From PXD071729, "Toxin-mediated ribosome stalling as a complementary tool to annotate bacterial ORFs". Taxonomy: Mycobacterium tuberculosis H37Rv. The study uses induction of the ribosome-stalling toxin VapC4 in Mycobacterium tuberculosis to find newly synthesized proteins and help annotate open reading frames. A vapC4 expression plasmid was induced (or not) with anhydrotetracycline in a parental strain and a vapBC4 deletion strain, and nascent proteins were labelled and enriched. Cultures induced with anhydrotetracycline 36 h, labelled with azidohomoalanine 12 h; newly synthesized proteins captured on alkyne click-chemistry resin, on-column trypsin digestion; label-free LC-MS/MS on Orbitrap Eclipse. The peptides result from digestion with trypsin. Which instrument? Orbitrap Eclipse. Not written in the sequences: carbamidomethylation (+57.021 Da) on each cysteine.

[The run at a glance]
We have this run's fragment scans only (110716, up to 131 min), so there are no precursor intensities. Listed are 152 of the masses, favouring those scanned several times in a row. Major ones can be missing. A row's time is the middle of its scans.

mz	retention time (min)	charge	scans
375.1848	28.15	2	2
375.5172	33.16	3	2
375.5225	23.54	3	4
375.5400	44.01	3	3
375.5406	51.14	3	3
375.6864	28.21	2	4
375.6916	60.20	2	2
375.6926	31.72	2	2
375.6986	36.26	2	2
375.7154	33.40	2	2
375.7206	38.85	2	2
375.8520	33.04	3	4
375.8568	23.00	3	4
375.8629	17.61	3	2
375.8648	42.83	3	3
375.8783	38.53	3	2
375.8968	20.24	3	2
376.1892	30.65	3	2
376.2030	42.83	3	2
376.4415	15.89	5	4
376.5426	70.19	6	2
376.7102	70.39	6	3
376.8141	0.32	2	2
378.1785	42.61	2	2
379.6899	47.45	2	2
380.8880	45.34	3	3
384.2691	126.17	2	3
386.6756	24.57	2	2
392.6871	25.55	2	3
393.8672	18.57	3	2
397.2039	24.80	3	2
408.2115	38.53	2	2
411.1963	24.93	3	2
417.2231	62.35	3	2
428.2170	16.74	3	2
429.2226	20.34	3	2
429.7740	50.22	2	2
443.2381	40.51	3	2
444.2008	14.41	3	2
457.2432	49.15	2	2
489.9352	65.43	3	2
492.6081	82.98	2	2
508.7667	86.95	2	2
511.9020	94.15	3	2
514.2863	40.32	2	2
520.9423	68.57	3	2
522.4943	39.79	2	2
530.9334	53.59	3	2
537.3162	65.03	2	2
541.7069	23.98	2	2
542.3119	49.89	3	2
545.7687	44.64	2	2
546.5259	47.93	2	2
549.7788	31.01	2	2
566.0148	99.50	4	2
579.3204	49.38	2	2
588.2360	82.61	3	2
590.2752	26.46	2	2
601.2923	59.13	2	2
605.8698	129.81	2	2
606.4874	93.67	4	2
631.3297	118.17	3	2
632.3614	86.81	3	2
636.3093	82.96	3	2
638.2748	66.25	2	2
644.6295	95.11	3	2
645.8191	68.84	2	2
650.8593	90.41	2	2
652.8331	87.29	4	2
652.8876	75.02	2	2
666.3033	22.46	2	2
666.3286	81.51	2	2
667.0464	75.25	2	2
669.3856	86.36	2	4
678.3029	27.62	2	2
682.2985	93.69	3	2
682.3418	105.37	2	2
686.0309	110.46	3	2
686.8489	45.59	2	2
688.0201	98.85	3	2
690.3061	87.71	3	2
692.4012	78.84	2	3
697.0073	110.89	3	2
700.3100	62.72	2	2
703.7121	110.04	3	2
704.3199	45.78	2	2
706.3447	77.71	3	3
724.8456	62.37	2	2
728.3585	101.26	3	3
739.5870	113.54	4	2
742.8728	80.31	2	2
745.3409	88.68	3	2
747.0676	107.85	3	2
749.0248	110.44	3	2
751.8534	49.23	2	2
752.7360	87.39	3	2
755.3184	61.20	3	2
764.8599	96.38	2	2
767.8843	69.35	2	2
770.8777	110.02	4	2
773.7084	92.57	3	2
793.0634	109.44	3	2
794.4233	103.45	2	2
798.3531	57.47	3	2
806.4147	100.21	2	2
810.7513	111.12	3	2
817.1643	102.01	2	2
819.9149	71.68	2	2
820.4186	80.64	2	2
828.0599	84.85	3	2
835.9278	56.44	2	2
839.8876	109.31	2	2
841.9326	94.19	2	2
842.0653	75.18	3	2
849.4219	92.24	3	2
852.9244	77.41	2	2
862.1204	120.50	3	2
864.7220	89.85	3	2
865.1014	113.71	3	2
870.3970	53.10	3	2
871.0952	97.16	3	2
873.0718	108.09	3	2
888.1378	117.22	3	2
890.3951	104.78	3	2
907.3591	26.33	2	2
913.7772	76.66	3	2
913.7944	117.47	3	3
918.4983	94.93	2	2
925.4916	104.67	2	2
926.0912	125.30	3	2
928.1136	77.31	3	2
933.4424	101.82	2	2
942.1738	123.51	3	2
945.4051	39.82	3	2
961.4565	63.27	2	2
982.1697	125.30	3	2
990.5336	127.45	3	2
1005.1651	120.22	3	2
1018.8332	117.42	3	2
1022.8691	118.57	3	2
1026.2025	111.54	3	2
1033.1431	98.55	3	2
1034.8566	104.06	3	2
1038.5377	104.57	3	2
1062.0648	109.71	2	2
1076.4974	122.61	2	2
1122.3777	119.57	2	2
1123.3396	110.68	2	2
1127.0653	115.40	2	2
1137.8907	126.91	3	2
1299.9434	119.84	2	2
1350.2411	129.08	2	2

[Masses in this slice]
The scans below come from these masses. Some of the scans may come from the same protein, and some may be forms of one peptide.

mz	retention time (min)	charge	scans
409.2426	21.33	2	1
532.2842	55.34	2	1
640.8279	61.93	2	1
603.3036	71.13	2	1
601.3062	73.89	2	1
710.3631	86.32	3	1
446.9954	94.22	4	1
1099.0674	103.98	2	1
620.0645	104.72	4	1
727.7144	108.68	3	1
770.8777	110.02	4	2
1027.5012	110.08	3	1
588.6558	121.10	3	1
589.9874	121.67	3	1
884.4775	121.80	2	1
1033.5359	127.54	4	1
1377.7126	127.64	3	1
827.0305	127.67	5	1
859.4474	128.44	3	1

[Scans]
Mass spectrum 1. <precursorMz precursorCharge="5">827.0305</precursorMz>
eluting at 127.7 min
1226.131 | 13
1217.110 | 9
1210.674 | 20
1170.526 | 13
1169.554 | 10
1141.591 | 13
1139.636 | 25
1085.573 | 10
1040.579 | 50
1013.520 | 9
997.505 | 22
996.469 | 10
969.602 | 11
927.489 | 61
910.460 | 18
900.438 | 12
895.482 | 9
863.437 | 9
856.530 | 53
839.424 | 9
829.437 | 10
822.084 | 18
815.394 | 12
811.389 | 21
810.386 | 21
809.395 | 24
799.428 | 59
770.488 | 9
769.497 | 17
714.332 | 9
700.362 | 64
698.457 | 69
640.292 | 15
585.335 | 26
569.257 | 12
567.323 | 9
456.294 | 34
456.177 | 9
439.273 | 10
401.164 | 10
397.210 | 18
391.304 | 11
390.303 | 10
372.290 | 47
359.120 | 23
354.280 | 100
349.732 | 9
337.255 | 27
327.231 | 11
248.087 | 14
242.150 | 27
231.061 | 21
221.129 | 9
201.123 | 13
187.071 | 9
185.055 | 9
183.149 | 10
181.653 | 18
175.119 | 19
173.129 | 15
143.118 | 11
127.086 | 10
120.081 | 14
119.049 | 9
Fragment matches:
  700.36 y6
  927.49 y8
  799.43 y7
  1040.58 y9
  456.29 y4
  242.15 AGI internal
  585.34 y5
  1139.64 y10
  359.12 b3
  231.06 b2
  1210.67 y11
  175.12 y1
  397.21 PLAD internal
  910.46 y8-NH3
  640.29 b6
  569.26 b5
  439.27 y4-NH3
  456.18 b4
  567.32 y5-H2O
Peptide: DDQPLADTANQVALAIRDETVDLQSAGIAVIQVDEPALR
Posterior probability: 90%

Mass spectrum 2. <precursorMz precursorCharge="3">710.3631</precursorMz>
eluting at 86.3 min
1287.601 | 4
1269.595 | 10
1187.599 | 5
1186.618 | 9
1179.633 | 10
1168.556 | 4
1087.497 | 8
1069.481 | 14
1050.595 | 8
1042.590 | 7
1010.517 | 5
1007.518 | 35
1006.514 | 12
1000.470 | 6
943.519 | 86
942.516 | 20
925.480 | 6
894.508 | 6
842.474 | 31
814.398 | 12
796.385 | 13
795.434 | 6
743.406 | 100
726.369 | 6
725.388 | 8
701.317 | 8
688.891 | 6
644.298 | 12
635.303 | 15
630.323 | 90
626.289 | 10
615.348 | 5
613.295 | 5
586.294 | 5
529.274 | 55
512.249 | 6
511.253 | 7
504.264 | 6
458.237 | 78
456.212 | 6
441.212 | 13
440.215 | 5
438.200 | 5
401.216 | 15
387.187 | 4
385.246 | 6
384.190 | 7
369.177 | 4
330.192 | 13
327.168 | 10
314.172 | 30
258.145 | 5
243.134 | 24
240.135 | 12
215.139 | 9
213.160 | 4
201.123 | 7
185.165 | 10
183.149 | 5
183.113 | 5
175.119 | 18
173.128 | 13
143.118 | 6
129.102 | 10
Fragment matches:
  743.41 y7
  630.32 y6
  943.52 y9
  458.24 y4
  529.27 y5
  842.47 y8
  243.13 IE internal
  175.12 y1
  401.22 y3
  635.30 b13-H2O^2
  1069.48 b11-H2O
  173.13 VT-CO internal
  796.39 b8-H2O
  441.21 y4-NH3
  814.40 b8
  240.14 b2-H2O
  644.30 b6
  185.17 VL-CO internal
  1269.60 b13-H2O
  327.17 TAGP internal
  215.14 LT internal
  725.39 y7-H2O
  1087.50 b11
  701.32 b7
  1042.59 y10
  201.12 VT internal
  511.25 b5-H2O
  384.19 y3-NH3
  1000.47 b10
  726.37 y7-NH3
  512.25 y5-NH3
  385.25 VLTA internal
  613.30 y6-NH3
  258.15 b2
  183.11 VT-H2O internal
  440.22 b4-H2O
  1168.56 b12-H2O
  387.19 b3
  1287.60 b13
  369.18 b3-H2O
  213.16 VL internal
Peptide: EKEAADGIEGSVTVLTAGPER
Posterior probability: 99%

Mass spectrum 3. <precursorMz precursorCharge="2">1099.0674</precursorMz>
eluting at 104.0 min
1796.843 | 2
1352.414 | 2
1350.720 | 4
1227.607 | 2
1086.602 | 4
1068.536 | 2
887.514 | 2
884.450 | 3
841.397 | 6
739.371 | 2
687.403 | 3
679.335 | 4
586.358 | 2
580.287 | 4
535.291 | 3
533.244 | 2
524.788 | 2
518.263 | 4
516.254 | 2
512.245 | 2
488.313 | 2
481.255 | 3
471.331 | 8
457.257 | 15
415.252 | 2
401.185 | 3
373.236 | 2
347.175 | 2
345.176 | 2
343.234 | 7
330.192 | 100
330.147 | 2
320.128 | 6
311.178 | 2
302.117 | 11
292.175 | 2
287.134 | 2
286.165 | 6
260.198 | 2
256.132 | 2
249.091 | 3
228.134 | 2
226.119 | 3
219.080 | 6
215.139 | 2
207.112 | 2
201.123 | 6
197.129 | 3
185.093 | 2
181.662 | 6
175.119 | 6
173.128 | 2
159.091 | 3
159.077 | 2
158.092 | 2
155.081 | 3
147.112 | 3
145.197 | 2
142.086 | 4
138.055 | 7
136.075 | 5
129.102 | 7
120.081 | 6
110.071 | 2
Fragment matches:
  302.12 b3-H2O
  471.33 y4
  129.10 y1-H2O
  343.23 y3
  219.08 b2
  320.13 b3
  136.08 Y immonium
  1350.72 y12
  1086.60 y10
  147.11 y1
  535.29 y10-NH3^2
  401.19 b4-H2O
  159.09 W immonium
  687.40 y6
  884.45 b8-CH4SO
  155.08 b2-CH4SO
  287.13 AQS internal
  887.51 y8
  586.36 y5
  345.18 TDK internal
Peptide: AM(ox)TVEWITYAQSLTDKPVK
Posterior probability: 99%

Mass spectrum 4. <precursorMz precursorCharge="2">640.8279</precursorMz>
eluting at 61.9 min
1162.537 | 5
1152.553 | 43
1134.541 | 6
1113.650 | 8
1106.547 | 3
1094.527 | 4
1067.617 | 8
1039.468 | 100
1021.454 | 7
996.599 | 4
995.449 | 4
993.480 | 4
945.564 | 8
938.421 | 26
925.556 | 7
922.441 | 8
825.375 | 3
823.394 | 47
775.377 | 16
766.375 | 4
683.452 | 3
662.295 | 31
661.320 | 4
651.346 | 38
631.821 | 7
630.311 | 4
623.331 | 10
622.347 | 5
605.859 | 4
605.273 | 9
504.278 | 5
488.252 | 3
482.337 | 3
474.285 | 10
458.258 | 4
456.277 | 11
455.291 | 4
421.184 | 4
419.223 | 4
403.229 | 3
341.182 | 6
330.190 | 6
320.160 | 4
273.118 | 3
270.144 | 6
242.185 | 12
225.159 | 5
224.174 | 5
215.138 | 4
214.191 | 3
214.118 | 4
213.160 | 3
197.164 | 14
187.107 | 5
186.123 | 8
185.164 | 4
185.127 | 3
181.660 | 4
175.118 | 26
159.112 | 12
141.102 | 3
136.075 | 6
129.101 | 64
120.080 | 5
Fragment matches:
  1039.47 y9
  823.39 y7
  1152.55 y10
  651.35 y5
  175.12 y1
  938.42 y8
  242.19 b2
  631.82 parent-H2O^2
  1021.45 y9-H2O
  1134.54 y10-H2O
  224.17 b2-H2O
  504.28 y4
  120.08 F immonium
  225.16 b2-NH3
  458.26 b4
  630.31 b6
  766.38 y6
  215.14 LT internal
  403.23 y3
  273.12 y2-NH3
  214.19 a2
  1106.55 b10
Peptide: KLTDGDFTLDR
Posterior probability: 99%

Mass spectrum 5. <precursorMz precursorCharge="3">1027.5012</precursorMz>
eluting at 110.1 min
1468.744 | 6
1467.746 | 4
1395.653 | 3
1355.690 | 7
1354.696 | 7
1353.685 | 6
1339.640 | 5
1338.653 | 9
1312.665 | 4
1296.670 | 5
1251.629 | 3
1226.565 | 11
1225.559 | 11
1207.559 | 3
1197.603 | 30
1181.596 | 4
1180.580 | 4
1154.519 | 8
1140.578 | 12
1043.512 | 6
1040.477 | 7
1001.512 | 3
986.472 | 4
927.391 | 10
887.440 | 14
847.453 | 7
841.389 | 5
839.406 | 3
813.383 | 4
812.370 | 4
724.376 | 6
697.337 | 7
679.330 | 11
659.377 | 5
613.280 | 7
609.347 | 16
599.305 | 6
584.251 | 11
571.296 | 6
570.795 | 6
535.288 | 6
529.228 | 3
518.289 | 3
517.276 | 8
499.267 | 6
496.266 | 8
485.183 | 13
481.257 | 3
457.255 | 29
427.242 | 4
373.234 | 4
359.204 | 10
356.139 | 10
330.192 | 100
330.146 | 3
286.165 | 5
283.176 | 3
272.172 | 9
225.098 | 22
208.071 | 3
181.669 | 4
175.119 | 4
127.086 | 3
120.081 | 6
Fragment matches:
  1197.60 y11
  225.10 b2
  609.35 y5
  887.44 y7
  485.18 b4
  1140.58 y10
  1226.57 b11 13C
  1225.56 b11
  584.25 b5
  679.33 b6-H2O
  359.20 y3
  927.39 b8
  356.14 b3
  1338.65 b12
  272.17 y2
  1154.52 b10
  496.27 y4
  613.28 b11^2
  697.34 b6
  1040.48 b9
  1355.69 y13 13C2
  1354.70 y13 13C
  599.31 y11^2
  120.08 F immonium
  571.30 y10^2 13C
  1468.74 y14 13C
  570.80 y10^2
  724.38 y6
  1353.69 y13
  1296.67 y12
  175.12 y1
  1180.58 y11-NH3
  812.37 b7
  1467.75 y14
  1207.56 b11-H2O
  1395.65 b13
Peptide: SHMEVLDDLNAIGFANGVGPGVYDIHSPR
Posterior probability: 99%

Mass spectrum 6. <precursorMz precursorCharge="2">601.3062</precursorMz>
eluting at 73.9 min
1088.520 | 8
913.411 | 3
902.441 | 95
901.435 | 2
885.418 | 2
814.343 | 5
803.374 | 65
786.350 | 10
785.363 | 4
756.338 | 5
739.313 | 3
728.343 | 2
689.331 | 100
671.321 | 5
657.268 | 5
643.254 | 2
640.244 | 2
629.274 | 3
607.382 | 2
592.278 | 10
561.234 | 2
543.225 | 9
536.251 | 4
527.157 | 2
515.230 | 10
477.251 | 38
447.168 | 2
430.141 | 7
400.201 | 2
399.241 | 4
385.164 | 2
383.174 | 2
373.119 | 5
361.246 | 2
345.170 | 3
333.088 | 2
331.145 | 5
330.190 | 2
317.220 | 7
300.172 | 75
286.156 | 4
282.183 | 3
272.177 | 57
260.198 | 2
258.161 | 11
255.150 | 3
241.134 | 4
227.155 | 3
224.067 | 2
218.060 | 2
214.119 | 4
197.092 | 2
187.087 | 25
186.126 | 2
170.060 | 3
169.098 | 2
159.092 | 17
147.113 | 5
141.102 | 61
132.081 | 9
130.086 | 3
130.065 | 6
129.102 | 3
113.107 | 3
Fragment matches:
  689.33 y6
  902.44 y8
  300.17 b2
  803.37 y7
  272.18 a2
  477.25 y4
  159.09 W immonium
  258.16 WV-CO internal
  786.35 y7-NH3
  592.28 y5
  543.23 PDCGL internal
  1088.52 y9
  317.22 y3
  430.14 PDCG internal
  671.32 y6-H2O
  373.12 PDC internal
  331.15 CGL internal
  147.11 y1
  286.16 WV internal
  214.12 VN internal
  399.24 b3
  785.36 y7-H2O
  536.25 y9-NH3^2
  129.10 y1-H2O
  345.17 y6^2
  130.09 y1-NH3
  400.20 WVN internal
  260.20 y2
  186.13 VN-CO internal
  885.42 y8-NH3
  333.09 DCG internal
  218.06 CG internal
Peptide: LWVNPDCGLK
Posterior probability: 99%

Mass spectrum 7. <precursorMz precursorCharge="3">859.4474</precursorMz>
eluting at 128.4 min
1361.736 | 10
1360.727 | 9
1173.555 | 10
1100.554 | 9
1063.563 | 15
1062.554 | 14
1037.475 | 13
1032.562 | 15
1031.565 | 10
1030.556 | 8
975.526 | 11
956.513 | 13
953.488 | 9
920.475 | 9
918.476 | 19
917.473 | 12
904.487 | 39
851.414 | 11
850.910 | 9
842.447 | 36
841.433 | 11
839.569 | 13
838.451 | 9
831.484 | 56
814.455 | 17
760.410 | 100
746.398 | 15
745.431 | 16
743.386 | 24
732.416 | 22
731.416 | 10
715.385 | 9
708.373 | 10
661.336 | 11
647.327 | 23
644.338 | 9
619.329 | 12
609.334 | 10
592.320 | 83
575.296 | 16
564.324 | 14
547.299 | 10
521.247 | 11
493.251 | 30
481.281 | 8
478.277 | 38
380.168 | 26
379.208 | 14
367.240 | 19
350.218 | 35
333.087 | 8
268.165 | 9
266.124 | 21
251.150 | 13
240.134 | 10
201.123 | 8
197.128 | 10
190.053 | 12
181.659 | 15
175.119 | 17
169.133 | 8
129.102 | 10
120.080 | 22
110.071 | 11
Fragment matches:
  904.49 y8
  842.45 b9
  120.08 F immonium
  175.12 y1
  1063.56 y10 13C
  1062.55 y10
  975.53 y9
  129.10 a2
  708.37 y6
Peptide: GVAPDALFALLCGDLSAPVTFAVDR at M+1
Posterior probability: 85%
Competing matches: other [15%]

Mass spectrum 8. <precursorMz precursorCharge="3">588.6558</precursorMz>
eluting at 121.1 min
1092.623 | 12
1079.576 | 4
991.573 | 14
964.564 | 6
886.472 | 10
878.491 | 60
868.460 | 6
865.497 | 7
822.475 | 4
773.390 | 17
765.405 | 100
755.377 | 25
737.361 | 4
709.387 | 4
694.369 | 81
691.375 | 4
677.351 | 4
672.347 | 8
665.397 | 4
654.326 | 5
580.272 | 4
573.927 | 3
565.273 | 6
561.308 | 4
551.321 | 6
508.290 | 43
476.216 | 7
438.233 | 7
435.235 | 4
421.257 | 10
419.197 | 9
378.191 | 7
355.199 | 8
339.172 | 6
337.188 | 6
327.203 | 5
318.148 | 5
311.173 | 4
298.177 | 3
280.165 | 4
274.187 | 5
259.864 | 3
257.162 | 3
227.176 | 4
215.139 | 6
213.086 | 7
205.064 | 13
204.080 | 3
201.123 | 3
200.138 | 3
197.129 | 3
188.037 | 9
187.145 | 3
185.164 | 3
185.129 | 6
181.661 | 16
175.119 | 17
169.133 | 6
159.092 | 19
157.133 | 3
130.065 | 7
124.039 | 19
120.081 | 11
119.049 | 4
Fragment matches:
  765.41 y6
  694.37 y5
  878.49 y7
  508.29 y4
  755.38 b8-H2O
  159.09 W immonium
  773.39 b8
  175.12 y1
  991.57 y8
  205.06 b2
  1092.62 y9
  120.08 F immonium
  421.26 y3
  886.47 b9
  419.20 b4
  672.35 b7
  355.20 b4-CH4SO
  476.22 b5
  868.46 b9-H2O
  185.13 LA internal
  339.17 y5-NH3^2
  169.13 PV-CO internal
  215.14 LT internal
  274.19 y2
  318.15 b3
  654.33 b7-H2O
  822.48 b9-CH4SO
  709.39 b8-CH4SO
  677.35 y5-NH3
  280.17 PVT-H2O internal
  227.18 IL internal
  187.15 LT-CO internal
  197.13 PV internal
  201.12 VT internal
  257.16 y2-NH3
  157.13 LA-CO internal
  298.18 PVT internal
Peptide: GM(ox)LTGPVTILAWSFVR
Posterior probability: 99%

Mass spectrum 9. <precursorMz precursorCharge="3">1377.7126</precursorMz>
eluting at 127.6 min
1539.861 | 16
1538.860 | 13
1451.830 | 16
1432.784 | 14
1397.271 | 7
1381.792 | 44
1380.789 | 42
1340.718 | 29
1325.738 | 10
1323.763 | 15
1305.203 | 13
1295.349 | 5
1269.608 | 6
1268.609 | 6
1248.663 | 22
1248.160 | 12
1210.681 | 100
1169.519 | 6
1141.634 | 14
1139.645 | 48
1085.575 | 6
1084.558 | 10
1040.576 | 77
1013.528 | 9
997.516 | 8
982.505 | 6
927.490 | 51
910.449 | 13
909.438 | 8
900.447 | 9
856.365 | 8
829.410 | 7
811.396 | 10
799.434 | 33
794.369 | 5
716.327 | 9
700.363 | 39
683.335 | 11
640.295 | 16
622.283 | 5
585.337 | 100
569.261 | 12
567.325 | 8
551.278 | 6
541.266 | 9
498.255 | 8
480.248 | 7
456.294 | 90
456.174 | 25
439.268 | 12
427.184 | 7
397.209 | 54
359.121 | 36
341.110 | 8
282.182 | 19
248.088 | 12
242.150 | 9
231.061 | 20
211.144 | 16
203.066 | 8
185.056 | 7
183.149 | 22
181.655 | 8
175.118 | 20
Same neutral mass as scan 1, at another charge and at about the same time. Shared peaks include scan 1's y4, y5, y6, y7, y8, y9, y10 and y11.
Fragment matches:
  585.34 y5
  1210.68 y11
  456.29 y4
  1040.58 y9
  397.21 PLAD internal
  927.49 y8
  1139.65 y10
  1381.79 y13 13C
  1380.79 y13
  700.36 y6
  359.12 b3
  799.43 y7
  456.17 b4
  1248.66 y23^2 13C
  183.15 PL-CO internal
  231.06 b2
  175.12 y1
  282.18 PLA internal
  640.30 b6
  1539.86 y15 13C
  211.14 PL internal
  1451.83 y14
  1323.76 y12
  1538.86 y15
  569.26 b5
  1248.16 y23^2
  439.27 y4-NH3
  683.34 y6-NH3
  541.27 a5
  242.15 LQ internal
  567.33 y5-H2O
  856.37 b8
  341.11 b3-H2O
  498.26 PLADT internal
  203.07 a2
  1169.52 b11
  622.28 b6-H2O
Peptide: DDQPLADTANQVALAIRDETVDLQSAGIAVIQVDEPALR
Posterior probability: 99%

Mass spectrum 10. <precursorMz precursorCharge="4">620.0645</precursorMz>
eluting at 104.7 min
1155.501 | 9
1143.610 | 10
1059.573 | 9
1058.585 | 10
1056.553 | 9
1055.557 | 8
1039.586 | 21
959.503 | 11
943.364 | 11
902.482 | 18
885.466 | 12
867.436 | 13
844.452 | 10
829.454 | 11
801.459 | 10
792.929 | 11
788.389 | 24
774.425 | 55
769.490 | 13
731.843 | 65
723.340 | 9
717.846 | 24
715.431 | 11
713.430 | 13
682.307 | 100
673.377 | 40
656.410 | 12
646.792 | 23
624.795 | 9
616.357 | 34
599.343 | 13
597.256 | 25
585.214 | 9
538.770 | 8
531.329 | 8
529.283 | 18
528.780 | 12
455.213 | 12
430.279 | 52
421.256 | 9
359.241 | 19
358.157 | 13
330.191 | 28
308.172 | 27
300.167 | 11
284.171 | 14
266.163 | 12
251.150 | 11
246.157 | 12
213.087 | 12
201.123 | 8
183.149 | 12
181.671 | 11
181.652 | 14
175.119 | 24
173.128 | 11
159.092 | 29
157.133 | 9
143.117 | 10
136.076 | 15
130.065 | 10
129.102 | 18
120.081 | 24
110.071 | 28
Fragment matches:
  682.31 b13^2
  731.84 b14^2
  774.43 y7
  430.28 y4
  673.38 y6
  616.36 y5
  159.09 W immonium
  110.07 H immonium
  308.17 b3
  788.39 b15^2
  175.12 y1
  359.24 y3
  902.48 y8
  246.16 y2
  455.21 b13^3
  885.47 y8-NH3
  300.17 y5-NH3^2
  251.15 HL internal
  143.12 a2
  624.80 b12^2
  421.26 b4
Peptide: AVHLKDDGMHGSDVIQTGWALAR
Posterior probability: 99%

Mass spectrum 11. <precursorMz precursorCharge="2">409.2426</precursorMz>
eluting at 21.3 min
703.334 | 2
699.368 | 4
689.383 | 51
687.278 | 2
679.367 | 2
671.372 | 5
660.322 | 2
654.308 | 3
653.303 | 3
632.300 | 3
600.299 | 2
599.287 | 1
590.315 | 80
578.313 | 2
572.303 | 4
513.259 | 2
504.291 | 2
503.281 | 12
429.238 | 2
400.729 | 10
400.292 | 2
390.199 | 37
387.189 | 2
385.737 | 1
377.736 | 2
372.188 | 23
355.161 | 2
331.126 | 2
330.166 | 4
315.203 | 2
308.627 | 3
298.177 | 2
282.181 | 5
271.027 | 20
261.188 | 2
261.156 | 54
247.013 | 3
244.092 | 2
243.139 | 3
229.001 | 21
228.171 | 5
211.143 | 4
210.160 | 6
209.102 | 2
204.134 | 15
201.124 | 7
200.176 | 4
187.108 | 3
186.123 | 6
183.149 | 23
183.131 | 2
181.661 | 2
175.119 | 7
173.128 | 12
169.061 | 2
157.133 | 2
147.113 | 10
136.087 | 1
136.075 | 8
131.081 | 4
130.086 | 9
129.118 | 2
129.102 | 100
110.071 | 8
Fragment matches:
  129.10 y1-H2O
  590.32 y6
  261.16 y3
  689.38 y7
  390.20 y4
  372.19 y4-H2O
  204.13 y2
  503.28 y5
  173.13 SI-CO internal
  147.11 y1
  400.73 parent-NH3^2
  130.09 y1-NH3
  201.12 SI internal
  210.16 b2-H2O
  186.12 y2-H2O
  228.17 b2
  671.37 b7
  572.30 y6-H2O
  330.17 SIE internal
  211.14 b2-NH3
  200.18 a2
  187.11 y2-NH3
  243.14 y5-H2O^2
  244.09 EGG internal
  298.18 b3-NH3
  387.19 SIEG internal
  315.20 b3
  429.24 VSIE internal
Peptide: KVSIEGGK
Posterior probability: 99%

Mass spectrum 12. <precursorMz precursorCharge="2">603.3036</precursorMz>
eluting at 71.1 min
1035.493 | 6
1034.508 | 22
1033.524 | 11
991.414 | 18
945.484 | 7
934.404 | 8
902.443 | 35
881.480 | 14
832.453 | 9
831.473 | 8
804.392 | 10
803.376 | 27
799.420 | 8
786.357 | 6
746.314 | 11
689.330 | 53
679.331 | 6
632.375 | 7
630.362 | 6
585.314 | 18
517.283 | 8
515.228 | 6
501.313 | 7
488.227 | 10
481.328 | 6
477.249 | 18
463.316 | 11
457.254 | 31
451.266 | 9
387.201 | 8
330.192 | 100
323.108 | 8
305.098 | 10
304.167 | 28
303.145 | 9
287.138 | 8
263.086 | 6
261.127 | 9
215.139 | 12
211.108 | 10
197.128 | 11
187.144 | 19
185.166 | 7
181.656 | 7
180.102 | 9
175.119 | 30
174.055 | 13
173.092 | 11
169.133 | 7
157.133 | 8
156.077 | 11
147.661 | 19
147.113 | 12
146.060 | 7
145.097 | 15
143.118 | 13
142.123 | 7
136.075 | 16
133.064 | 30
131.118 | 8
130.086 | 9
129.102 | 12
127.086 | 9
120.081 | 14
Relative to scan 6, the neutral mass is about 3.99 Da heavier. The peaks in common include that scan's y1, y4, y6, y7 and y8. Moved by the same mass: scan 6's b2 to 304.17.
Fragment matches:
  689.33 y6
  902.44 y8
  304.17 b2
  803.38 y7
  477.25 y4
  129.10 y1-H2O
  147.11 y1
  130.09 y1-NH3
  517.28 b4
Peptide: LW(kyn)VNPDCGLK
Posterior probability: 90%

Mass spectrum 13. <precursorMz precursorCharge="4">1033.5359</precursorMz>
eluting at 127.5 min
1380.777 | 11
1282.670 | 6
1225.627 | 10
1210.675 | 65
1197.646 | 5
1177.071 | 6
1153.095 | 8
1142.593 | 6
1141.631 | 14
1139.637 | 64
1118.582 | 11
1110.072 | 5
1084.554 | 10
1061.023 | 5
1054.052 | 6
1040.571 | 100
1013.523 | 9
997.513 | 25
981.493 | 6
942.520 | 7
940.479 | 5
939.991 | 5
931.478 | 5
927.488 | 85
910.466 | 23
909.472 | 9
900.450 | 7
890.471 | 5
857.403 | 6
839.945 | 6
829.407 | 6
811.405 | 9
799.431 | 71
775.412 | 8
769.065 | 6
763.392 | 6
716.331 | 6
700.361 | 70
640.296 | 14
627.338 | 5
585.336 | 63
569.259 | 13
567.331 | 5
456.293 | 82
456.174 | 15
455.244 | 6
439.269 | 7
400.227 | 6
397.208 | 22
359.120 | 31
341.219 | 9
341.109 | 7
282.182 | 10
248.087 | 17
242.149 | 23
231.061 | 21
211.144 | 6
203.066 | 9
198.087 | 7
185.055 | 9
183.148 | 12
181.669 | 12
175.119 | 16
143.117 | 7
The same neutral mass as scan 9, at another charge and at about the same time. Recurring here: scan 9's y5, y6, y7, y8, y9, y10, y11 and y13.
Fragment matches:
  1040.57 y9
  927.49 y8
  456.29 y4
  799.43 y7
  700.36 y6
  1210.68 y11
  1139.64 y10
  585.34 y5
  359.12 b3
  242.15 LQ internal
  910.47 y8-NH3
  397.21 PLAD internal
  231.06 b2
  175.12 y1
  456.17 b4
  640.30 b6
  569.26 b5
  183.15 PL-CO internal
  1380.78 y13
  282.18 PLA internal
  341.22 VIQ internal
  203.07 a2
  909.47 y8-H2O
  439.27 y4-NH3
  341.11 b3-H2O
  211.14 PL internal
  455.24 y8-H2O^2
  567.33 y5-H2O
Peptide: DDQPLADTANQVALAIRDETVDLQSAGIAVIQVDEPALR
Posterior probability: 90%

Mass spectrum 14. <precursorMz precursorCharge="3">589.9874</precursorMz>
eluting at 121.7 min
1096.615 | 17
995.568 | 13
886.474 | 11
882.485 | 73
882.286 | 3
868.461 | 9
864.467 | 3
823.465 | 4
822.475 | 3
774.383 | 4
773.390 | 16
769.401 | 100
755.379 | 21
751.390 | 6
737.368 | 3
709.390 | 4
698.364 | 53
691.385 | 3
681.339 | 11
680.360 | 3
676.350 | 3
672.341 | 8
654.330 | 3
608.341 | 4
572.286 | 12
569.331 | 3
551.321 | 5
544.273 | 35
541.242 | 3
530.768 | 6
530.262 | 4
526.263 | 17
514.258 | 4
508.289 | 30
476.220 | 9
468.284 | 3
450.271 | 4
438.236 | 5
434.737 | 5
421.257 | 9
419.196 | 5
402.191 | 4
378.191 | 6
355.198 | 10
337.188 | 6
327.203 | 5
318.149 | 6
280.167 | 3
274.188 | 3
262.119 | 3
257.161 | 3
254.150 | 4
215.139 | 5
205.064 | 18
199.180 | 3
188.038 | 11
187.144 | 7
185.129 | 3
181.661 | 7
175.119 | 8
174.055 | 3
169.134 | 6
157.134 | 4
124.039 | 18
Compared with scan 8, the neutral mass is about 3.99 Da heavier. Shared peaks include that scan's b5, b7, b8, b9, y1, y2, y3 and y4. Shifted by that mass: scan 8's y5 to 698.36, y6 to 769.40, y7 to 882.49, y8 to 995.57, y9 to 1096.62.
Fragment matches:
  769.40 y6
  882.49 y7
  698.36 y5
  508.29 y4
  755.38 b8-H2O
  205.06 b2
  1096.62 y9
  773.39 b8
  995.57 y8
  886.47 b9
  681.34 y5-NH3
  355.20 b4-CH4SO
  868.46 b9-H2O
  476.22 b5
  421.26 y3
  672.34 b7
  175.12 y1
  187.14 LT-CO internal
  751.39 y6-H2O
  318.15 b3
  419.20 b4
  215.14 LT internal
  254.15 b3-CH4SO
  157.13 LA-CO internal
  608.34 b7-CH4SO
  709.39 b8-CH4SO
  185.13 LA internal
  274.19 y2
  257.16 y2-NH3
  822.48 b9-CH4SO
  680.36 y5-H2O
  654.33 b7-H2O
  864.47 y7-H2O
  262.12 AW(kyn) internal
Peptide: GM(ox)LTGPVTILAW(kyn)SFVR
Posterior probability: 90%

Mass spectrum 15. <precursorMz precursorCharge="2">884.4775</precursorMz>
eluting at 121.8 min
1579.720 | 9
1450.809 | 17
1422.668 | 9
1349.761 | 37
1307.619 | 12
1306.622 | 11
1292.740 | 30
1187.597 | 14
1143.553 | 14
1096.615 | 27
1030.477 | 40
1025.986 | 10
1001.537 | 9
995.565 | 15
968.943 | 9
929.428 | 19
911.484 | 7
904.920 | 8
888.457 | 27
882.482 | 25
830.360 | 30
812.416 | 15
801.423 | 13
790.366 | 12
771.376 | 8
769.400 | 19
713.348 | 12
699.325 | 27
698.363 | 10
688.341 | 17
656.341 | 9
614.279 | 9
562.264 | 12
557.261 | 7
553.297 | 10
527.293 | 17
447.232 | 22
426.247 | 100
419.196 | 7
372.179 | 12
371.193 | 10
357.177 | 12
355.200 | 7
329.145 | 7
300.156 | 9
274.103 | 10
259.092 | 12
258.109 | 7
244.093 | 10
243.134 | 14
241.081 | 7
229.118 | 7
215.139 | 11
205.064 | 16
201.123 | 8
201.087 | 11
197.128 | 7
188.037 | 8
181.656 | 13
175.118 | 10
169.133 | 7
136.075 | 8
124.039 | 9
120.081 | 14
The same neutral mass as scan 14, in a different charge state and at about the same time. Recurring here: that scan's b2, b4, y1, y5, y6, y7, y8 and y9.
Fragment matches:
  1349.76 y12
  1292.74 y11
  1096.62 y9
  882.48 y7
  769.40 y6
  1450.81 y13
  205.06 b2
  995.57 y8
  120.08 F immonium
  698.36 y5
  175.12 y1
  355.20 b4-CH4SO
  419.20 b4
Peptide: GM(ox)LTGPVTILAW(kyn)SFVR
Posterior probability: 85%
Competing matches: other [15%]

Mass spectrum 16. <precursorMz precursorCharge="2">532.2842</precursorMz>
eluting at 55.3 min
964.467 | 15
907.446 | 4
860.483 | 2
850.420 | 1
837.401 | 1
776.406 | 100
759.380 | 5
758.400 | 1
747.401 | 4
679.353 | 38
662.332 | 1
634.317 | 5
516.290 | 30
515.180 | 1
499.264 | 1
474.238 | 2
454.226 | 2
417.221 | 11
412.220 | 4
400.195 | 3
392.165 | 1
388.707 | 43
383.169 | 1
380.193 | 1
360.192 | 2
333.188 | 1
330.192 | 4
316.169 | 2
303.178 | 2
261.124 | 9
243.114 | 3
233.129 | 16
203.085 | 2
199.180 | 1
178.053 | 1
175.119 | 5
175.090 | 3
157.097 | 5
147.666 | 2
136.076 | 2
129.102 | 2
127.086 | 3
Fragment matches: none
Peptide: unidentified
Some peaks fit a peptide that may have been co-isolated: VGMPYVNQR [z=2] - b2 157.10, y1 175.12, y2 303.18, y3 417.22, y4 516.29, y5 679.35, y6 776.41, y7 907.45, y8 964.47

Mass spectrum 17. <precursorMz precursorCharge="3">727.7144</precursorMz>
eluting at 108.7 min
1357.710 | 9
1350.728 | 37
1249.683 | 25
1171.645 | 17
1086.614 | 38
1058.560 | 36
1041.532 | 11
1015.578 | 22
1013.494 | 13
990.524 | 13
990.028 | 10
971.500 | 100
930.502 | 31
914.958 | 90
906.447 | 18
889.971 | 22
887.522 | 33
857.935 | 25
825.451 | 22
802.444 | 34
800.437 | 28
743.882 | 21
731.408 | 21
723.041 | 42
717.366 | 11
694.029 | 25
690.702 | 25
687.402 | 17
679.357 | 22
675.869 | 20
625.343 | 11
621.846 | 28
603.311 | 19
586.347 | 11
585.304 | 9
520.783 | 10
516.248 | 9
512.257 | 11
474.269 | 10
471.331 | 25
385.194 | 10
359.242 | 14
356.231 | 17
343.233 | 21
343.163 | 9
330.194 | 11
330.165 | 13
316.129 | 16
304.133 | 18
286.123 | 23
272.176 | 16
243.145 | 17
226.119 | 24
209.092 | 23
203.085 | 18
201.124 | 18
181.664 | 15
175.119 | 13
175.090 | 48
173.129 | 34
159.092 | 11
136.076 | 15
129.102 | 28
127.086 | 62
Against scan 3, this peptide measures about 16.00 Da lighter. The peaks in common include that scan's y3, y4, y6, y8, y10 and y12. Shifted by that mass: scan 3's b2 to 203.09, b3 to 304.13.
Fragment matches:
  175.09 a2
  1086.61 y10
  1350.73 y12
  887.52 y8
  930.50 y16-H2O^2
  129.10 y1-H2O
  471.33 y4
  1249.68 y11
  286.12 b3-H2O
  1015.58 y9
  825.45 y14^2
  889.97 y15^2
  343.23 y3
  675.87 y12^2
  304.13 b3
  203.09 b2
  687.40 y6
  136.08 Y immonium
  990.52 y17^2 13C
  330.17 TVE internal
  159.09 W immonium
  625.34 y11^2
  990.03 y17^2
  385.19 b4-H2O
  516.25 TVEW internal
Peptide: AMTVEWITYAQSLTDKPVK
Posterior probability: 99%

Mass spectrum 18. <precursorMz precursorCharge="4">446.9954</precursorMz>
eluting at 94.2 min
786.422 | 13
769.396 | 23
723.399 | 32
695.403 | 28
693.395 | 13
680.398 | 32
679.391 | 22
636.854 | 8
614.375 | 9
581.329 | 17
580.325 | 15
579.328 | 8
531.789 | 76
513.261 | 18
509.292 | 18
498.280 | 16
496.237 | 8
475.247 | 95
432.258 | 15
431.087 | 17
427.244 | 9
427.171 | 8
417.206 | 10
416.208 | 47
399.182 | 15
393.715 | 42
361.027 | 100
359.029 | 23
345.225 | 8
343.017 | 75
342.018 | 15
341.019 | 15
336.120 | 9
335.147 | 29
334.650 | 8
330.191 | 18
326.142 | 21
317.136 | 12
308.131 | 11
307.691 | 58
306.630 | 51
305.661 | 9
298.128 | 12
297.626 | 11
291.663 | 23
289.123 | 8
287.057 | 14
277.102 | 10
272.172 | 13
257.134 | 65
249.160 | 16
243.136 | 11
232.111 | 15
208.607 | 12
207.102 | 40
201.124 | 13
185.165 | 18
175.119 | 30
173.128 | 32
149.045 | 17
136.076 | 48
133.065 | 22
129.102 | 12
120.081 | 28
Fragment matches:
  475.25 y8^2
  531.79 y9^2
  257.13 b4^2
  307.69 y5^2
  136.08 Y immonium
  416.21 b3
  393.72 y7^2
  723.40 b6
  175.12 y1
  695.40 a6
  769.40 y7-NH3
  513.26 b4
  509.29 y13^3
  498.28 y4-NH3
  232.11 a2
  399.18 b3-NH3
  272.17 y2
  786.42 y7
  208.61 b3^2
  614.38 y5
  305.66 b5^2
  336.12 YGD internal
  579.33 y10-H2O^2
  636.85 y11^2
  496.24 b4-NH3
Peptide: CVRPPILYGDVSRPR
Posterior probability: 99%

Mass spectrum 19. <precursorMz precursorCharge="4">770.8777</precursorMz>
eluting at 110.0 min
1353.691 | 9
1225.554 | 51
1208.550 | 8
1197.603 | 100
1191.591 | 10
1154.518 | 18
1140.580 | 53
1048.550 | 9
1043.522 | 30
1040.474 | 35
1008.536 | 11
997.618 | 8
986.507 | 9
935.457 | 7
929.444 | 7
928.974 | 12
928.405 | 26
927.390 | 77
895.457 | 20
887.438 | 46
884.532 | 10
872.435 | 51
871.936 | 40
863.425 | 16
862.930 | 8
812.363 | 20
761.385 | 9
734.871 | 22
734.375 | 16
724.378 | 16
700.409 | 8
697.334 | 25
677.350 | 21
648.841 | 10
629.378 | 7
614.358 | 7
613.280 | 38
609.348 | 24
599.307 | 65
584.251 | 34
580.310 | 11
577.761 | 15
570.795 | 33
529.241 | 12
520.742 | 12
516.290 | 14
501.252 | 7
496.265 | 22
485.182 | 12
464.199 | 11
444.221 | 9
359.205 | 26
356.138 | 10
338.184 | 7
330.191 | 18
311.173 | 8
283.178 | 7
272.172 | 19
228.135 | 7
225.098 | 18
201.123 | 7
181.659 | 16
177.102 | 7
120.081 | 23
The same neutral mass as scan 5, in a different charge state and at about the same time. Recurring here: scan 5's y5, y6, y7, y10, y10^2, y11, y11^2 and y13.
Fragment matches:
  1197.60 y11
  927.39 b8
  599.31 y11^2
  1140.58 y10
  872.44 y17^2 13C
  1225.55 b11
  887.44 y7
  871.94 y17^2
  613.28 b11^2
  1040.47 b9
  584.25 b5
  570.80 y10^2
  1043.52 y9
  359.21 y3
  697.33 b6
  609.35 y5
  120.08 F immonium
  496.27 y4
  734.87 y14^2 13C
  677.35 y13^2
  812.36 b7
  272.17 y2
  225.10 b2
  1154.52 b10
  724.38 y6
  863.43 y17-NH3^2
  734.38 y14^2
  577.76 b10^2
  520.74 b9^2
  485.18 b4
  529.24 YDIH internal
  464.20 b8^2
  356.14 b3
  648.84 y12^2
  444.22 y7^2
  1353.69 y13
  761.39 y15-NH3^2
  986.51 y8
  862.93 y17-H2O^2
  311.17 GVGP internal
  228.14 LN internal
  338.18 IHS internal
Peptide: SHMEVLDDLNAIGFANGVGPGVYDIHSPR
Posterior probability: 99%
Probably co-isolated: ELTAELALALGAAAAR [z=2] - y6 516.29, y7 629.38, y8 700.41, y10 884.53, y11 997.62

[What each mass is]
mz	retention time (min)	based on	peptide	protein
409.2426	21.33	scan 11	KVSIEGGK	etfB
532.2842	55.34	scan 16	unlabelled	-
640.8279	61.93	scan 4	KLTDGDFTLDR	etfB
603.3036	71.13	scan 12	LW(kyn)VNPDCGLK	metE
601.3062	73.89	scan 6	LWVNPDCGLK	metE
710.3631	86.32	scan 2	EKEAADGIEGSVTVLTAGPER	etfB
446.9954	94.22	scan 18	CVRPPILYGDVSRPR	metE
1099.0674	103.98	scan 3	AM(ox)TVEWITYAQSLTDKPVK	metE
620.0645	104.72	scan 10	AVHLKDDGMHGSDVIQTGWALAR	etfB
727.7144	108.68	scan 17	AMTVEWITYAQSLTDKPVK	metE
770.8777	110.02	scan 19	SHMEVLDDLNAIGFANGVGPGVYDIHSPR	metE
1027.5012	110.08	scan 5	SHMEVLDDLNAIGFANGVGPGVYDIHSPR	metE
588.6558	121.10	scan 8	GM(ox)LTGPVTILAWSFVR	metE
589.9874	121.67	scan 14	GM(ox)LTGPVTILAW(kyn)SFVR	metE
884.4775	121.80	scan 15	GM(ox)LTGPVTILAW(kyn)SFVR	metE
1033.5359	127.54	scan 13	DDQPLADTANQVALAIRDETVDLQSAGIAVIQVDEPALR	metE
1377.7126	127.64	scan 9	DDQPLADTANQVALAIRDETVDLQSAGIAVIQVDEPALR	metE
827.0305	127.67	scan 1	DDQPLADTANQVALAIRDETVDLQSAGIAVIQVDEPALR	metE
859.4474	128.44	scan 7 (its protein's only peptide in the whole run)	GVAPDALFALLCGDLSAPVTFAVDR at M+1	Rv0499 (rests on one peptide)

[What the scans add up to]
- Scans 1, 3, 5, 6, 8, 9, 12, 13, 14, 15, 17, 18 and 19: 6 peptides of 5-methyltetrahydropteroyltriglutamate--homocysteine methyltransferase (metE, P9WK07). These scans cover residues 522-610, 675-703 and 726-735 of its 759 residues.
- Scans 2, 4, 10 and 11: 4 peptides of Electron transfer flavoprotein subunit beta (etfB, P9WNG7). These scans cover residues 19-29, 52-72, 88-110 and 153-160 of its 266 residues.